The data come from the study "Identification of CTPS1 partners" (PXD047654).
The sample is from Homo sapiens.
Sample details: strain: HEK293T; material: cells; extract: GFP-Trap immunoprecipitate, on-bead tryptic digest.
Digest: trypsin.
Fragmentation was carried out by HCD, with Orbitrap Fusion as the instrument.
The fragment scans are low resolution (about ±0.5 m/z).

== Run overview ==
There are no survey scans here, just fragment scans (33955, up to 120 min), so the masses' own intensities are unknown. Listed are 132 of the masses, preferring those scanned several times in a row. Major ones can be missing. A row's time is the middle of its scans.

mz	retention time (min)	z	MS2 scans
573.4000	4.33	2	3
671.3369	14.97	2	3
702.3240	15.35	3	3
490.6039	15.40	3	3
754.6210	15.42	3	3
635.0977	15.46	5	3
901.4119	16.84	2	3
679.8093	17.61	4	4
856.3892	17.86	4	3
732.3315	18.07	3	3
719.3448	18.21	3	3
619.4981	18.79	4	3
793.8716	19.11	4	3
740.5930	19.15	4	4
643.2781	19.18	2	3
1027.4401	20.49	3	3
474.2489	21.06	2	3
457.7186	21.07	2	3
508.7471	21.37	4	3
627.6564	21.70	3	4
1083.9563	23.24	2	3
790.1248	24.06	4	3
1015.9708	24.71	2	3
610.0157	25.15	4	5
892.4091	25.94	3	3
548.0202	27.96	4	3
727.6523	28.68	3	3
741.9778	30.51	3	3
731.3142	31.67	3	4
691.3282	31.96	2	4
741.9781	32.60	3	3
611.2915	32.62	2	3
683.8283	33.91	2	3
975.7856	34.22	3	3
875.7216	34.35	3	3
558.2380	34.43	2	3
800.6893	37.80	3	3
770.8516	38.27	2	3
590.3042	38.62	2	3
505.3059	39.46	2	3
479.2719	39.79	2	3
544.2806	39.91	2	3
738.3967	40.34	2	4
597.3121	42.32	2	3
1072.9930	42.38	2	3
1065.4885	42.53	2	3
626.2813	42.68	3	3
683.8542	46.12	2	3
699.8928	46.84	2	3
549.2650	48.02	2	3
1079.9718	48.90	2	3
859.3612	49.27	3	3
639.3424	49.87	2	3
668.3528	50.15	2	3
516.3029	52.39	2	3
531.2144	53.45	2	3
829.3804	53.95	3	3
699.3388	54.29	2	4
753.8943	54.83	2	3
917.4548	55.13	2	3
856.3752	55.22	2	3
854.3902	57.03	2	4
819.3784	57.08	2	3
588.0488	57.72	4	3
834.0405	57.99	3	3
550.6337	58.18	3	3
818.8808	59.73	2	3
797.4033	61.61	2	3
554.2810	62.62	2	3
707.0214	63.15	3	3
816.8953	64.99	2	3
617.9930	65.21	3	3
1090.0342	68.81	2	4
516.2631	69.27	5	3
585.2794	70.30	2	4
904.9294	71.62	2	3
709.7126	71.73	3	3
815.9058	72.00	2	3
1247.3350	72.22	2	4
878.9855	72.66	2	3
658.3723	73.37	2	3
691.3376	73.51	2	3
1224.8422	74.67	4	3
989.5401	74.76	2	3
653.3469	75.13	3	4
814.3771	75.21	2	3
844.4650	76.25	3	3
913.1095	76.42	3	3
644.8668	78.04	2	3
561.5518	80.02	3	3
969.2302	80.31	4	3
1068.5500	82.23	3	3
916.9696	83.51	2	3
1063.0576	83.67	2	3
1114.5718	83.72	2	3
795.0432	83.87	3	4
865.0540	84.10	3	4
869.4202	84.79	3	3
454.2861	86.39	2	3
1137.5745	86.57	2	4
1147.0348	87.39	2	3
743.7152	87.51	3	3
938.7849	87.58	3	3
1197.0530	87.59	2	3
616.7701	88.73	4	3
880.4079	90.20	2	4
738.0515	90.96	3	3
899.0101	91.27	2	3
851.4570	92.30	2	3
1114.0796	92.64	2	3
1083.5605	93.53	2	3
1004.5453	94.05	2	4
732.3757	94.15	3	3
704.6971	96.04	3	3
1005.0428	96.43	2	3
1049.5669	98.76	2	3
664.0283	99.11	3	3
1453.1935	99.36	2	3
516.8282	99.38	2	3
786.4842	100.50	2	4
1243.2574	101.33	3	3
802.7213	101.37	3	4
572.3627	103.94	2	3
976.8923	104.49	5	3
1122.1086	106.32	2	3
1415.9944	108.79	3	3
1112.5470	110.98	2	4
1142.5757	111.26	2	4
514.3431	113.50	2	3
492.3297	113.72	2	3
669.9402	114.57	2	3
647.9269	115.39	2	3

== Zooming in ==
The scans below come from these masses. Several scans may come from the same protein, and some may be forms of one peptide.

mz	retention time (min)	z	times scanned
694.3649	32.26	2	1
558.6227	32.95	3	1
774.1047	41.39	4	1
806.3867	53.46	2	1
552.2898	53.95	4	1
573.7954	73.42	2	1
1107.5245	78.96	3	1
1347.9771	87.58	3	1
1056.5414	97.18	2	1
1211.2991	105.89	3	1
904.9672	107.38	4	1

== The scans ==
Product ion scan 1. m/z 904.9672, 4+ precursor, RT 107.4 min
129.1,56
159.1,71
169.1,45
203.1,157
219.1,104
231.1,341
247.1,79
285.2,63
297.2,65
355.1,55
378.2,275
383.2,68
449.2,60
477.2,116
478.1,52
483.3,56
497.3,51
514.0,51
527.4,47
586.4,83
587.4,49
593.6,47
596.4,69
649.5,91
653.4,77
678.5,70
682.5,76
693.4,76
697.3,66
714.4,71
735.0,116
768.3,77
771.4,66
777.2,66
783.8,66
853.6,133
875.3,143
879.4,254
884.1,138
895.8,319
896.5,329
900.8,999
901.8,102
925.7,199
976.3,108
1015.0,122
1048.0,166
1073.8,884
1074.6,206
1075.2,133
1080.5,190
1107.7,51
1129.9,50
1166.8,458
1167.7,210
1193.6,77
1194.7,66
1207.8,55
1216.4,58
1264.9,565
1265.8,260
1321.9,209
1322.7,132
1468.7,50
Possible sequences:
1. TEFVVDNGLNPVWPAKPFHFQISNPEFAFLR | 99%
From: 1-phosphatidylinositol 4,5-bisphosphate phosphodiesterase gamma-1 (PLCG1, P19174)
Assigned peaks:
129.1,56 ?
159.1,71 immonium W
169.1,45 ?
203.1,157 a2
219.1,104 ?
231.1,341 b2
247.1,79 ?
285.2,63 ?
297.2,65 ?
355.1,55 ?
378.2,275 b3
383.2,68 ?
449.2,60 a4
477.2,116 b4
478.1,52 ?
483.3,56 ?
497.3,51 y8++
514.0,51 ?
527.4,47 ?
586.4,83 ?
587.4,49 ?
593.6,47 ?
596.4,69 ?
649.5,91 ?
653.4,77 y5
678.5,70 ?
682.5,76 ?
693.4,76 ?
697.3,66 ?
714.4,71 ?
735.0,116 y12++
768.3,77 ?
771.4,66 ?
777.2,66 ?
783.8,66 ?
853.6,133 ?
875.3,143 ?
879.4,254 y7
884.1,138 ?
895.8,319 ?
896.5,329 ?
900.8,999 parent-H2O++++
901.8,102 ?
925.7,199 y15++
976.3,108 ?
1015.0,122 ?
1048.0,166 y27+++
1073.8,884 y18++
1074.6,206 ?
1075.2,133 b19++
1080.5,190 y9
1107.7,51 ?
1129.9,50 ?
1166.8,458 y19++
1167.7,210 ?
1193.6,77 y10
1194.7,66 y10 isotope
1207.8,55 ?
1216.4,58 y20++
1264.9,565 y21++
1265.8,260 ?
1321.9,209 y22++
1322.7,132 ?
1468.7,50 y12

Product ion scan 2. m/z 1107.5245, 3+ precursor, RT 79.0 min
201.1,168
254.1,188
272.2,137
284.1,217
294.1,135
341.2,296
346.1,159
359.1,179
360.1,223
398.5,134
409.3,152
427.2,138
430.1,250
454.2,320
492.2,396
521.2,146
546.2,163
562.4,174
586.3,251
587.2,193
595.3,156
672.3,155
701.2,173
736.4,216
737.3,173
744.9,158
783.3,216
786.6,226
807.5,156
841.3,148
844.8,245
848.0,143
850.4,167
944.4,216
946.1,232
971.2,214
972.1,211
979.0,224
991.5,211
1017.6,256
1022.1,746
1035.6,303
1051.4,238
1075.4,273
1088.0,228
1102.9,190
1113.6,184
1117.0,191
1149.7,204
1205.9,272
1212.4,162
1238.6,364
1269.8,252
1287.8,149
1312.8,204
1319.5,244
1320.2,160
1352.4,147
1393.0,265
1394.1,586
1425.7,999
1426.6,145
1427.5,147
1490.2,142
Possible sequences:
1. IGTAEPDYGALYEGRNPGFYVEANPM(ox)PTFK | 90%
From: 1-phosphatidylinositol 4,5-bisphosphate phosphodiesterase gamma-1 (PLCG1, P19174)
Assigned peaks:
201.1,168 ?
254.1,188 b3-H2O
272.2,137 b3
284.1,217 ?
294.1,135 y2
341.2,296 ?
346.1,159 ?
359.1,179 ?
360.1,223 ?
398.5,134 ?
409.3,152 ?
427.2,138 ?
430.1,250 ?
454.2,320 b5-H2O
492.2,396 y4
521.2,146 ?
546.2,163 ?
562.4,174 ?
586.3,251 ?
587.2,193 ?
595.3,156 ?
672.3,155 ?
701.2,173 ?
736.4,216 y6
737.3,173 ?
744.9,158 ?
783.3,216 ?
786.6,226 ?
807.5,156 y14++
841.3,148 ?
844.8,245 ?
848.0,143 ?
850.4,167 y7
944.4,216 ?
946.1,232 ?
971.2,214 y17++
972.1,211 ?
979.0,224 ?
991.5,211 ?
1017.6,256 ?
1022.1,746 ?
1035.6,303 y18++
1051.4,238 ?
1075.4,273 ?
1088.0,228 ?
1102.9,190 ?
1113.6,184 ?
1117.0,191 y19++
1149.7,204 y10
1205.9,272 ?
1212.4,162 ?
1238.6,364 ?
1269.8,252 ?
1287.8,149 ?
1312.8,204 y11
1319.5,244 y23++
1320.2,160 ?
1352.4,147 ?
1393.0,265 ?
1394.1,586 ?
1425.7,999 ?
1426.6,145 ?
1427.5,147 ?
1490.2,142 ?

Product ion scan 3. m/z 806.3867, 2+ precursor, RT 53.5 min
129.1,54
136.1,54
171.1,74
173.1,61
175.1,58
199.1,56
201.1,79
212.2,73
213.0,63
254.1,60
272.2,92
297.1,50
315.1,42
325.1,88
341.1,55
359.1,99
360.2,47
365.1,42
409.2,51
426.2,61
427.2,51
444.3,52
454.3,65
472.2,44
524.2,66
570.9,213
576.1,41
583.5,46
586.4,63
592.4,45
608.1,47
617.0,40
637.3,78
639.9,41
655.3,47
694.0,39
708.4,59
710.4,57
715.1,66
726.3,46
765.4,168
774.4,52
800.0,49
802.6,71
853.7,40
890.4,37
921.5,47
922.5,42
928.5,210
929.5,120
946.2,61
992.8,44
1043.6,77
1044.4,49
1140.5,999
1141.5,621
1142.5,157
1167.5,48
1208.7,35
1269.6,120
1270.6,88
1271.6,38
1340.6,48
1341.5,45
Possible sequences:
1. IGTAEPDYGALYEGR | 99%
From: 1-phosphatidylinositol 4,5-bisphosphate phosphodiesterase gamma-1 (PLCG1, P19174)
Assigned peaks:
129.1,54 ?
136.1,54 immonium Y
171.1,74 b2
173.1,61 ?
175.1,58 y1
199.1,56 ?
201.1,79 ?
212.2,73 ?
213.0,63 ?
254.1,60 b3-H2O
272.2,92 b3
297.1,50 ?
315.1,42 a4
325.1,88 b4-H2O
341.1,55 ?
359.1,99 ?
360.2,47 ?
365.1,42 ?
409.2,51 ?
426.2,61 ?
427.2,51 ?
444.3,52 a5
454.3,65 b5-H2O
472.2,44 b5
524.2,66 y4
570.9,213 y10++
576.1,41 ?
583.5,46 ?
586.4,63 ?
592.4,45 ?
608.1,47 ?
617.0,40 ?
637.3,78 y5
639.9,41 ?
655.3,47 ?
694.0,39 ?
708.4,59 y6
710.4,57 ?
715.1,66 ?
726.3,46 ?
765.4,168 y7
774.4,52 ?
800.0,49 ?
802.6,71 ?
853.7,40 ?
890.4,37 ?
921.5,47 ?
922.5,42 ?
928.5,210 y8
929.5,120 y8 isotope
946.2,61 ?
992.8,44 ?
1043.6,77 y9
1044.4,49 y9 isotope
1140.5,999 y10
1141.5,621 y10 isotope
1142.5,157 ?
1167.5,48 ?
1208.7,35 ?
1269.6,120 y11
1270.6,88 y11 isotope
1271.6,38 ?
1340.6,48 y12
1341.5,45 y12 isotope

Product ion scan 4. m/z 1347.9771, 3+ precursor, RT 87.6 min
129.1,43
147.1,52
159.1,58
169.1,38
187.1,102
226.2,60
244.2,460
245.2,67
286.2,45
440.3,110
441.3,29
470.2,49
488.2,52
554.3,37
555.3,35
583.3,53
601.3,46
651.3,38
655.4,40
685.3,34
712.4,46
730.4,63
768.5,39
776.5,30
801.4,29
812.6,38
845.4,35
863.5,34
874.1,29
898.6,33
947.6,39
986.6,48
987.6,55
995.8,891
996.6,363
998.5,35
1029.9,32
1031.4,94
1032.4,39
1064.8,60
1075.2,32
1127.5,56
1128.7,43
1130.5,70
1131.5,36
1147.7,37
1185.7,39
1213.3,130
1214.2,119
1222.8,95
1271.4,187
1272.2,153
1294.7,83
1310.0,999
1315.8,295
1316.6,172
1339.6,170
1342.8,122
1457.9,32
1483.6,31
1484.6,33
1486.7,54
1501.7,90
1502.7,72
Possible sequences:
1. SVVSDLEADDVKGSVPLSSS(ph)PPATHFPDETEITNPVPK | 80%
2. SVVSDLEADDVKGSVPLS(ph)SSPPATHFPDETEITNPVPK | 10%
3. SVVSDLEADDVKGSVPLSS(ph)SPPATHFPDETEITNPVPK | 10%
From: DNA topoisomerase 2-alpha (TOP2A, P11388)
Assigned peaks for the first candidate:
129.1,43 y1-H2O
147.1,52 y1
159.1,58 a2
169.1,38 b2-H2O
187.1,102 b2
226.2,60 y2-H2O
244.2,460 y2
245.2,67 ?
286.2,45 b3
440.3,110 y4
441.3,29 y4 isotope
470.2,49 b5-H2O
488.2,52 b5
554.3,37 y5
555.3,35 ?
583.3,53 b6-H2O
601.3,46 b6
651.3,38 ?
655.4,40 y6
685.3,34 ?
712.4,46 b7-H2O
730.4,63 b7
768.5,39 y7
776.5,30 ?
801.4,29 b8
812.6,38 y14++
845.4,35 ?
863.5,34 ?
874.1,29 ?
898.6,33 ?
947.6,39 ?
986.6,48 ?
987.6,55 ?
995.8,891 y18++
996.6,363 ?
998.5,35 y9
1029.9,32 ?
1031.4,94 b10
1032.4,39 b10 isotope
1064.8,60 ?
1075.2,32 b22-H3PO4++
1127.5,56 y10
1128.7,43 y10 isotope
1130.5,70 b11
1131.5,36 b11 isotope
1147.7,37 ?
1185.7,39 ?
1213.3,130 ?
1214.2,119 ?
1222.8,95 y22++
1271.4,187 y23++
1272.2,153 ?
1294.7,83 ?
1310.0,999 ?
1315.8,295 ?
1316.6,172 ?
1339.6,170 y12
1342.8,122 ?
1457.9,32 ?
1483.6,31 ?
1484.6,33 b15-NH3
1486.7,54 y13
1501.7,90 b15
1502.7,72 b15 isotope

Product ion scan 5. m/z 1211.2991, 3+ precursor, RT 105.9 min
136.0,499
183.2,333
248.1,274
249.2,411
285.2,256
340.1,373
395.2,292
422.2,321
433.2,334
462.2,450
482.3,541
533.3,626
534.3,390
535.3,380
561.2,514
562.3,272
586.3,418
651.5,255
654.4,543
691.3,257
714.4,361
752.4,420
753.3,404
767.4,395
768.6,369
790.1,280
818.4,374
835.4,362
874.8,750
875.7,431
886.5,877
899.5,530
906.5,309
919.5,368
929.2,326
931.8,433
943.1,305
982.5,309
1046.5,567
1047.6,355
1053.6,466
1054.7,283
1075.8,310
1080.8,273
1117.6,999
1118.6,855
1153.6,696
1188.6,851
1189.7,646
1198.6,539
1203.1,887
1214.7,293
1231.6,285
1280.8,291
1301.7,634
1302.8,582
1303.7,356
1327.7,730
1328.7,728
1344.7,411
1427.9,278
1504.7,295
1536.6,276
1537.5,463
Possible sequences:
1. YLQGVPEGVRDLPPGVALPLESNLAFM(ox)NGVSFTK | 90%
From: Iron-sulfur cluster assembly factor IBA57, mitochondrial (IBA57, Q5T440)
Assigned peaks:
136.0,499 immonium Y
183.2,333 ?
248.1,274 y2
249.2,411 a2
285.2,256 ?
340.1,373 ?
395.2,292 y3
422.2,321 ?
433.2,334 ?
462.2,450 b4
482.3,541 y4
533.3,626 ?
534.3,390 ?
535.3,380 ?
561.2,514 b5
562.3,272 ?
586.3,418 ?
651.5,255 ?
654.4,543 ?
691.3,257 ?
714.4,361 ?
752.4,420 y7
753.3,404 ?
767.4,395 ?
768.6,369 ?
790.1,280 b15++
818.4,374 ?
835.4,362 ?
874.8,750 b17++
875.7,431 ?
886.5,877 ?
899.5,530 y8
906.5,309 ?
919.5,368 ?
929.2,326 ?
931.8,433 b18++
943.1,305 ?
982.5,309 ?
1046.5,567 y9
1047.6,355 y9 isotope
1053.6,466 ?
1054.7,283 ?
1075.8,310 ?
1080.8,273 ?
1117.6,999 y10
1118.6,855 y10 isotope
1153.6,696 y22++
1188.6,851 ?
1189.7,646 ?
1198.6,539 ?
1203.1,887 ?
1214.7,293 b11
1231.6,285 ?
1280.8,291 ?
1301.7,634 ?
1302.8,582 ?
1303.7,356 ?
1327.7,730 b12
1328.7,728 b12 isotope
1344.7,411 y12
1427.9,278 ?
1504.7,295 ?
1536.6,276 y29++
1537.5,463 ?

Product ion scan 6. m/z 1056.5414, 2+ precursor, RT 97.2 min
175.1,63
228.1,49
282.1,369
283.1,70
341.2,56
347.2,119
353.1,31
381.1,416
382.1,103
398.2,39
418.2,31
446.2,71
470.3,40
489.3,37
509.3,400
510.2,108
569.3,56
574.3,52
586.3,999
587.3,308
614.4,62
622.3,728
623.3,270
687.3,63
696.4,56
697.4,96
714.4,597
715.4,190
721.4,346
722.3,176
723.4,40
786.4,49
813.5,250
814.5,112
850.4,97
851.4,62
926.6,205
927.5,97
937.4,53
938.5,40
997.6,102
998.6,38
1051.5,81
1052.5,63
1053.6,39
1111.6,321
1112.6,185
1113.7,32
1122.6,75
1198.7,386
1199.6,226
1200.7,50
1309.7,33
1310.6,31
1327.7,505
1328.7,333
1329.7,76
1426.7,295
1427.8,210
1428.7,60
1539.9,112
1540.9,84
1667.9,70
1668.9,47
Possible sequences: no reliable match

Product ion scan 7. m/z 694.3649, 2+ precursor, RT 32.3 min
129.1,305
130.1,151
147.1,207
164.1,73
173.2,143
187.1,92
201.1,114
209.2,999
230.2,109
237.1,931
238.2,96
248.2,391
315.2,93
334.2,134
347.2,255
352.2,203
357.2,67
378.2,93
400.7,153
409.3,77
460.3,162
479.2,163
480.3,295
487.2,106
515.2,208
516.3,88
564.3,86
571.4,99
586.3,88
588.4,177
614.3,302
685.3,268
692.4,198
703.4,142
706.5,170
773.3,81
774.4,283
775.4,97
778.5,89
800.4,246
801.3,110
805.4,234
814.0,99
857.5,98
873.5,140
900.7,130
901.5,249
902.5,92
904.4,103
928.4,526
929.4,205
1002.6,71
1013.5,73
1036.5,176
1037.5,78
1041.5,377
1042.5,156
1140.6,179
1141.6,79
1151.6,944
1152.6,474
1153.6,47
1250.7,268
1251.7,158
Possible sequences:
1. HVDYVADQIVTK | 99%
From: DNA topoisomerase 2-alpha (TOP2A, P11388)
Assigned peaks:
129.1,305 y1-H2O
130.1,151 ?
147.1,207 y1
164.1,73 ?
173.2,143 ?
187.1,92 ?
201.1,114 ?
209.2,999 a2
230.2,109 y2-H2O
237.1,931 b2
238.2,96 ?
248.2,391 y2
315.2,93 ?
334.2,134 b3-H2O
347.2,255 y3
352.2,203 b3
357.2,67 ?
378.2,93 ?
400.7,153 b7++
409.3,77 ?
460.3,162 y4
479.2,163 ?
480.3,295 ?
487.2,106 a4
515.2,208 b4
516.3,88 b4 isotope
564.3,86 ?
571.4,99 y5-NH3
586.3,88 a5
588.4,177 y5
614.3,302 b5
685.3,268 b6
692.4,198 ?
703.4,142 y6
706.5,170 ?
773.3,81 ?
774.4,283 y7
775.4,97 y7 isotope
778.5,89 ?
800.4,246 b7
801.3,110 b7 isotope
805.4,234 ?
814.0,99 ?
857.5,98 ?
873.5,140 y8
900.7,130 ?
901.5,249 ?
902.5,92 ?
904.4,103 ?
928.4,526 b8
929.4,205 b8 isotope
1002.6,71 ?
1013.5,73 a9
1036.5,176 y9
1037.5,78 y9 isotope
1041.5,377 b9
1042.5,156 b9 isotope
1140.6,179 b10
1141.6,79 b10 isotope
1151.6,944 y10
1152.6,474 y10 isotope
1153.6,47 ?
1250.7,268 y11
1251.7,158 y11 isotope

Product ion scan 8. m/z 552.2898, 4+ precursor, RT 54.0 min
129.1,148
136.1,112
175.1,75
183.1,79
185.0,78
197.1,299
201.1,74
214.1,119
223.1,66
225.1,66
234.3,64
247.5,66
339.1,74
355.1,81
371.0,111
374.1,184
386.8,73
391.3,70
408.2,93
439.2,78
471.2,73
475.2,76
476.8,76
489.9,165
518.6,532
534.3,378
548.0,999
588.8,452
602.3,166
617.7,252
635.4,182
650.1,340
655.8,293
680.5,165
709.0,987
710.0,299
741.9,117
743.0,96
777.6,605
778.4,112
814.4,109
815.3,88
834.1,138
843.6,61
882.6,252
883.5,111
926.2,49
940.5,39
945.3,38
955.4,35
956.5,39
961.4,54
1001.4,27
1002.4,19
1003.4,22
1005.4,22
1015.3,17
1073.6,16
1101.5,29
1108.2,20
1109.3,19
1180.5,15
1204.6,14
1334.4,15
Possible sequences:
1. QLNSPLHGLERFPDVEAQR | 99%
From: tRNA wybutosine-synthesizing protein 4 (LCMT2, O60294)
Assigned peaks:
129.1,148 ?
136.1,112 ?
175.1,75 y1
183.1,79 ?
185.0,78 ?
197.1,299 ?
201.1,74 ?
214.1,119 a2
223.1,66 ?
225.1,66 b2-NH3
234.3,64 ?
247.5,66 ?
339.1,74 b3-NH3
355.1,81 ?
371.0,111 ?
374.1,184 y3
386.8,73 ?
391.3,70 ?
408.2,93 ?
439.2,78 ?
471.2,73 ?
475.2,76 ?
476.8,76 ?
489.9,165 ?
518.6,532 y13+++
534.3,378 ?
548.0,999 parent-H2O++++
588.8,452 y15+++
602.3,166 y5
617.7,252 y16+++
635.4,182 b6-H2O or b17+++
650.1,340 ?
655.8,293 y17+++
680.5,165 y11++
709.0,987 y12++
710.0,299 ?
741.9,117 ?
743.0,96 ?
777.6,605 y13++
778.4,112 ?
814.4,109 y7
815.3,88 ?
834.1,138 y14++
843.6,61 b15-H2O++
882.6,252 y15++
883.5,111 ?
926.2,49 y16++
940.5,39 ?
945.3,38 ?
955.4,35 ?
956.5,39 ?
961.4,54 y8
1001.4,27 ?
1002.4,19 ?
1003.4,22 ?
1005.4,22 ?
1015.3,17 ?
1073.6,16 ?
1101.5,29 ?
1108.2,20 ?
1109.3,19 ?
1180.5,15 ?
1204.6,14 ?
1334.4,15 ?

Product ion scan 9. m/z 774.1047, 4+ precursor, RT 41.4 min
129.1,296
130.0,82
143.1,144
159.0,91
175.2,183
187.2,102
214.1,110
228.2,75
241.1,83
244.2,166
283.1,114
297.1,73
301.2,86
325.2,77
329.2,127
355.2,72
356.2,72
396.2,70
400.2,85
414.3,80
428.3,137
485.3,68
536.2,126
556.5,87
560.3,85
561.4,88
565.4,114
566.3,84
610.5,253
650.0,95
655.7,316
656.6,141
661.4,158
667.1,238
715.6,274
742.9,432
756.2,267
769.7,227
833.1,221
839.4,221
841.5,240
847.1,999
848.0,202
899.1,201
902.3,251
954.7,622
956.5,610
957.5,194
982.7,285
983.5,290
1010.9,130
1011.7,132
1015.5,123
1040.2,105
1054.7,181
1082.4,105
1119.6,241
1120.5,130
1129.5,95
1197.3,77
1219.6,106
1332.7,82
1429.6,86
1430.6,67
Possible sequences:
1. KVSEEQGQENPADHDPIHDQSWYLDR | 99%
From: Lysine-specific demethylase 3A (KDM3A, Q9Y4C1)
Assigned peaks:
129.1,296 ?
130.0,82 ?
143.1,144 ?
159.0,91 immonium W
175.2,183 y1
187.2,102 ?
214.1,110 ?
228.2,75 b2
241.1,83 ?
244.2,166 ?
283.1,114 ?
297.1,73 b3-H2O
301.2,86 ?
325.2,77 ?
329.2,127 ?
355.2,72 ?
356.2,72 ?
396.2,70 ?
400.2,85 ?
414.3,80 ?
428.3,137 ?
485.3,68 ?
536.2,126 ?
556.5,87 ?
560.3,85 ?
561.4,88 y13+++
565.4,114 b10++
566.3,84 ?
610.5,253 y9++
650.0,95 ?
655.7,316 y16+++
656.6,141 ?
661.4,158 ?
667.1,238 y10++
715.6,274 y11++
742.9,432 ?
756.2,267 ?
769.7,227 parent-H2O++++
833.1,221 b15++
839.4,221 y6
841.5,240 y13++
847.1,999 ?
848.0,202 ?
899.1,201 y14++
902.3,251 ?
954.7,622 ?
956.5,610 y24+++
957.5,194 ?
982.7,285 ?
983.5,290 ?
1010.9,130 ?
1011.7,132 ?
1015.5,123 b9
1040.2,105 y17++
1054.7,181 ?
1082.4,105 y8
1119.6,241 ?
1120.5,130 ?
1129.5,95 b10
1197.3,77 y20++
1219.6,106 y9
1332.7,82 y10
1429.6,86 y11
1430.6,67 y11 isotope

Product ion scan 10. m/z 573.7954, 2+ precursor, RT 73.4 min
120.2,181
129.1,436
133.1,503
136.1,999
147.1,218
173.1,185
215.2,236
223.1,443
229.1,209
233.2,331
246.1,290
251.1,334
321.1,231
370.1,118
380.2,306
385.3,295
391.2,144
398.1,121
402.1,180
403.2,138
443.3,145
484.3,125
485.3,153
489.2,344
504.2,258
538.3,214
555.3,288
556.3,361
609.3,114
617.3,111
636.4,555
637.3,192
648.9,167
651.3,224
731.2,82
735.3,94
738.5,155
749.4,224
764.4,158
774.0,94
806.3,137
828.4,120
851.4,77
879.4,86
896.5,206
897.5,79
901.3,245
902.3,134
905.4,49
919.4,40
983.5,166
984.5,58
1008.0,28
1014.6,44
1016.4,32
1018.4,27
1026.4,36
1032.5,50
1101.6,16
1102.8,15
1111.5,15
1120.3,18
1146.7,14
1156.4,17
Possible sequences:
1. YSFLFKDLN | 99%
From: Zinc finger CCCH domain-containing protein 7A (ZC3H7A, Q8IWR0)
Assigned peaks:
120.2,181 immonium F
129.1,436 ?
133.1,503 y1
136.1,999 ?
147.1,218 ?
173.1,185 ?
215.2,236 ?
223.1,443 a2
229.1,209 y2-NH3
233.2,331 b2-H2O
246.1,290 y2
251.1,334 b2
321.1,231 ?
370.1,118 a3
380.2,306 b3-H2O
385.3,295 ?
391.2,144 ?
398.1,121 b3
402.1,180 ?
403.2,138 ?
443.3,145 ?
484.3,125 ?
485.3,153 ?
489.2,344 y4
504.2,258 ?
538.3,214 ?
555.3,288 ?
556.3,361 ?
609.3,114 ?
617.3,111 ?
636.4,555 y5
637.3,192 y5 isotope
648.9,167 ?
651.3,224 ?
731.2,82 ?
735.3,94 ?
738.5,155 ?
749.4,224 y6
764.4,158 ?
774.0,94 ?
806.3,137 ?
828.4,120 ?
851.4,77 ?
879.4,86 ?
896.5,206 y7
897.5,79 y7 isotope
901.3,245 b7
902.3,134 b7 isotope
905.4,49 ?
919.4,40 ?
983.5,166 y8
984.5,58 y8 isotope
1008.0,28 ?
1014.6,44 b8
1016.4,32 ?
1018.4,27 ?
1026.4,36 ?
1032.5,50 ?
1101.6,16 ?
1102.8,15 ?
1111.5,15 ?
1120.3,18 ?
1146.7,14 ?
1156.4,17 ?

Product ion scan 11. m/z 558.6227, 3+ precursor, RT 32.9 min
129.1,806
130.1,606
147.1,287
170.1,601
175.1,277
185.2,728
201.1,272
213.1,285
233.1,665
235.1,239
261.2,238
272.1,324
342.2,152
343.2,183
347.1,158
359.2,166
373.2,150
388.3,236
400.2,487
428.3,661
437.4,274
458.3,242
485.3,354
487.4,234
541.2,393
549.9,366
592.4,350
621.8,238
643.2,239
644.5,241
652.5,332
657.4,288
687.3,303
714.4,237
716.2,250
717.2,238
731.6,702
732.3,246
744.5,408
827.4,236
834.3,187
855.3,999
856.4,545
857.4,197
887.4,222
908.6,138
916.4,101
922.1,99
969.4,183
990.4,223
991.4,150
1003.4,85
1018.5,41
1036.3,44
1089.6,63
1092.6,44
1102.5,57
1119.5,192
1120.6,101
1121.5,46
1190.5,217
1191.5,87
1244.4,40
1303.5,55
Possible sequences:
1. VISALAEMDSGPNKNK | 99%
From: Kinesin-like protein KIF1A (KIF1A, Q12756)
Assigned peaks:
129.1,806 y1-H2O
130.1,606 ?
147.1,287 y1
170.1,601 ?
175.1,277 ?
185.2,728 a2
201.1,272 ?
213.1,285 b2
233.1,665 ?
235.1,239 ?
261.2,238 y2
272.1,324 a3
342.2,152 ?
343.2,183 a4 or b7++
347.1,158 ?
359.2,166 ?
373.2,150 ?
388.3,236 ?
400.2,487 ?
428.3,661 ?
437.4,274 ?
458.3,242 ?
485.3,354 y4-H2O
487.4,234 ?
541.2,393 ?
549.9,366 ?
592.4,350 ?
621.8,238 ?
643.2,239 b13++ or y12-H2O++
644.5,241 ?
652.5,332 y12++
657.4,288 y6
687.3,303 ?
714.4,237 ?
716.2,250 ?
717.2,238 ?
731.6,702 y14++
732.3,246 ?
744.5,408 y7
827.4,236 ?
834.3,187 ?
855.3,999 ?
856.4,545 ?
857.4,197 ?
887.4,222 ?
908.6,138 ?
916.4,101 ?
922.1,99 ?
969.4,183 ?
990.4,223 y9
991.4,150 y9 isotope
1003.4,85 ?
1018.5,41 ?
1036.3,44 ?
1089.6,63 ?
1092.6,44 ?
1102.5,57 y10-NH3
1119.5,192 y10
1120.6,101 y10 isotope
1121.5,46 ?
1190.5,217 y11
1191.5,87 y11 isotope
1244.4,40 ?
1303.5,55 y12

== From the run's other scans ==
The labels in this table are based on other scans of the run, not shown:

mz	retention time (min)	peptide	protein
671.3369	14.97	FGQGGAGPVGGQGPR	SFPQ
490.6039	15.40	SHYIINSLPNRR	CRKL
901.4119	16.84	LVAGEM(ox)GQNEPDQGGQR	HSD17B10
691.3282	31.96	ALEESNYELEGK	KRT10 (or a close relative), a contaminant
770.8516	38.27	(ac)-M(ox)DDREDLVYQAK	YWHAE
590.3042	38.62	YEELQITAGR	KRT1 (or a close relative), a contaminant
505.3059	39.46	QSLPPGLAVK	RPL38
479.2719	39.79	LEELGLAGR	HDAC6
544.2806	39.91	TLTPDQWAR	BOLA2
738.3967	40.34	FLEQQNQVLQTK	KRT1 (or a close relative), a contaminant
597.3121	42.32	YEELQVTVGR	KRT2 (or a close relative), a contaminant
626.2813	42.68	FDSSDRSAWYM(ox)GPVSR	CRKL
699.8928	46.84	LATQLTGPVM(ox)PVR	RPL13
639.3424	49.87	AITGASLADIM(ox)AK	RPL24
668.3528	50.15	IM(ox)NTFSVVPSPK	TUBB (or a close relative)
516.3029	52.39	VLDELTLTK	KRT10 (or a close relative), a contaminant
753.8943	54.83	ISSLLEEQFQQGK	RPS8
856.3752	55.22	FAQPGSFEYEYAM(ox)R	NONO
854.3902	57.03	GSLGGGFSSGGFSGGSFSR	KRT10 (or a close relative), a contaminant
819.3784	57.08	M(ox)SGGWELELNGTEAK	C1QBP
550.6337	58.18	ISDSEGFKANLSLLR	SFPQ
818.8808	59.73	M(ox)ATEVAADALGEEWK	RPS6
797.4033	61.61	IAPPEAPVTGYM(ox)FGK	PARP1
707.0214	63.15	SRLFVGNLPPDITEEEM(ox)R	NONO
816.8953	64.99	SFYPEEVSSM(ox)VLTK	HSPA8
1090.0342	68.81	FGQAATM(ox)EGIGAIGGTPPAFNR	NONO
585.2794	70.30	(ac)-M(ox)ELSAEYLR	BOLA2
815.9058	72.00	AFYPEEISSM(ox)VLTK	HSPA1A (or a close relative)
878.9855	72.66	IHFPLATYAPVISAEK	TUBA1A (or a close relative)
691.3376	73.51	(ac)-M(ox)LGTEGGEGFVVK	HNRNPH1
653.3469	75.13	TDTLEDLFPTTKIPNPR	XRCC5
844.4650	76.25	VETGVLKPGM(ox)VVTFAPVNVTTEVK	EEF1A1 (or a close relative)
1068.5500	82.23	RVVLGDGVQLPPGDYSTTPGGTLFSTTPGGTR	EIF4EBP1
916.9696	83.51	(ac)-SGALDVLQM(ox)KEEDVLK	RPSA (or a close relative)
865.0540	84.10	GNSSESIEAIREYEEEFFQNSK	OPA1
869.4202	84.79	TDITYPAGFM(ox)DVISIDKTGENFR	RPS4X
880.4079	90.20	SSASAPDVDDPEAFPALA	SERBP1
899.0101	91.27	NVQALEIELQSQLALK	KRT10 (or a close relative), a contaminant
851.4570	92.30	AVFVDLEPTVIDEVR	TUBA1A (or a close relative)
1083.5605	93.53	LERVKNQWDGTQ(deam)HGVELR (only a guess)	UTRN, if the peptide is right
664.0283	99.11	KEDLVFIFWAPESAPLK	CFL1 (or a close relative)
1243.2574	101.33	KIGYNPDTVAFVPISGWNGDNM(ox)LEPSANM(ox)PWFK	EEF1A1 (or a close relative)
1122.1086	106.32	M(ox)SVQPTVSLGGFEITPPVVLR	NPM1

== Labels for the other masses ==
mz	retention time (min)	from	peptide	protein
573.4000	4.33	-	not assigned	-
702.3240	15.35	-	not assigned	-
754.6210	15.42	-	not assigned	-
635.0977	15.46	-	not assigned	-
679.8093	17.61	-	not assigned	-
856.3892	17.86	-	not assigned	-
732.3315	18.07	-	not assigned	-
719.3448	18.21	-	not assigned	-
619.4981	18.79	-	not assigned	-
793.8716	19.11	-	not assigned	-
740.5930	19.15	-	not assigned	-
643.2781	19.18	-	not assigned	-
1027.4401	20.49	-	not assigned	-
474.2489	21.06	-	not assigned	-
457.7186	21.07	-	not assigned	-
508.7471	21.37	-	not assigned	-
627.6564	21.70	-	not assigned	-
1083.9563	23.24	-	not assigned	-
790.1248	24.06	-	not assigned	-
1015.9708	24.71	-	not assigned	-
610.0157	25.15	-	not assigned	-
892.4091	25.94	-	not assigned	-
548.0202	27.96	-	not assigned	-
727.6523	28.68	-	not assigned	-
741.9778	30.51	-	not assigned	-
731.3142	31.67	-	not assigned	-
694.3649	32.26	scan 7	HVDYVADQIVTK	TOP2A
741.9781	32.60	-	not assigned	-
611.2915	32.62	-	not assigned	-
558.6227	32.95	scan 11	VISALAEMDSGPNKNK	KIF1A
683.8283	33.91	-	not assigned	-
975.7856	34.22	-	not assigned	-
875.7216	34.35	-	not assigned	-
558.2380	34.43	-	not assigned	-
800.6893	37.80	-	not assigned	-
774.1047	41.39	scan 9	KVSEEQGQENPADHDPIHDQSWYLDR	KDM3A
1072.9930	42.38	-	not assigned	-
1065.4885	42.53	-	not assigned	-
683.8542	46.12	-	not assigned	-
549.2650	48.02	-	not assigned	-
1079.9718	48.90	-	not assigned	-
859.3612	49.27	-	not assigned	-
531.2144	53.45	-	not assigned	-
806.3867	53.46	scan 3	IGTAEPDYGALYEGR	PLCG1
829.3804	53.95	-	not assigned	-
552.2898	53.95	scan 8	QLNSPLHGLERFPDVEAQR	LCMT2
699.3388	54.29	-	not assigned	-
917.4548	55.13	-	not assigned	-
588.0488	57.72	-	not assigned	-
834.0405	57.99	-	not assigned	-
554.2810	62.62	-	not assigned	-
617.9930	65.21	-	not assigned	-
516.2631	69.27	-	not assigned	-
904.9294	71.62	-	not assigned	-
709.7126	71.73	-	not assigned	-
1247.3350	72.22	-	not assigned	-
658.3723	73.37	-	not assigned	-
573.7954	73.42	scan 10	YSFLFKDLN	ZC3H7A
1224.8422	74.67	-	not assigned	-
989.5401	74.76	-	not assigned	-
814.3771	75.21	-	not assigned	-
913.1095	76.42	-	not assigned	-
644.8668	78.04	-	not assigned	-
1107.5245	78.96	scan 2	IGTAEPDYGALYEGRNPGFYVEANPM(ox)PTFK	PLCG1
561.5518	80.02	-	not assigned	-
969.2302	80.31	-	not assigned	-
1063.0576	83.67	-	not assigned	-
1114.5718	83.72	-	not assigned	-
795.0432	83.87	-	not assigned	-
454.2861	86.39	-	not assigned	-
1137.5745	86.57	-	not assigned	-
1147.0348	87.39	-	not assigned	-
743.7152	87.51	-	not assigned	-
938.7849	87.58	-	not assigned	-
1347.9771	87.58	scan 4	SVVSDLEADDVKGSVPLSSS(ph)PPATHFPDETEITNPVPK (site uncertain)	TOP2A
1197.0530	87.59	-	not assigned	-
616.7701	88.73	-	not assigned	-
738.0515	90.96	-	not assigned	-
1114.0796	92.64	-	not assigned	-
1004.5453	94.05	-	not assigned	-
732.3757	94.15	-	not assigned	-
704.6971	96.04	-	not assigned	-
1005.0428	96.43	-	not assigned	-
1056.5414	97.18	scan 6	not assigned	-
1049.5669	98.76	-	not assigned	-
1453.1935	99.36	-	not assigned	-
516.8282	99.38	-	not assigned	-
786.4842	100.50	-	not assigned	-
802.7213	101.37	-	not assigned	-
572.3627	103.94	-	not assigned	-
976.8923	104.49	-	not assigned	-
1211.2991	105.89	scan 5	YLQGVPEGVRDLPPGVALPLESNLAFM(ox)NGVSFTK	IBA57
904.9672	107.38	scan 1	TEFVVDNGLNPVWPAKPFHFQISNPEFAFLR	PLCG1
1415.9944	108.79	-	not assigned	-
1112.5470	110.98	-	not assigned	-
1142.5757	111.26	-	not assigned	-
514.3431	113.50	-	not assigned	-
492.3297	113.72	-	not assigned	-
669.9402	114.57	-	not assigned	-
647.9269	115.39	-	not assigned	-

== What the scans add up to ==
- Scans 1, 2 and 3: 3 peptides of 1-phosphatidylinositol 4,5-bisphosphate phosphodiesterase gamma-1 (PLCG1, P19174). These scans cover residues 764-793 and 1128-1158 of its 1290 residues.
- Scans 4 and 7: 2 peptides of DNA topoisomerase 2-alpha (TOP2A, P11388). These scans cover residues 325-336 and 1374-1411 of its 1531 residues.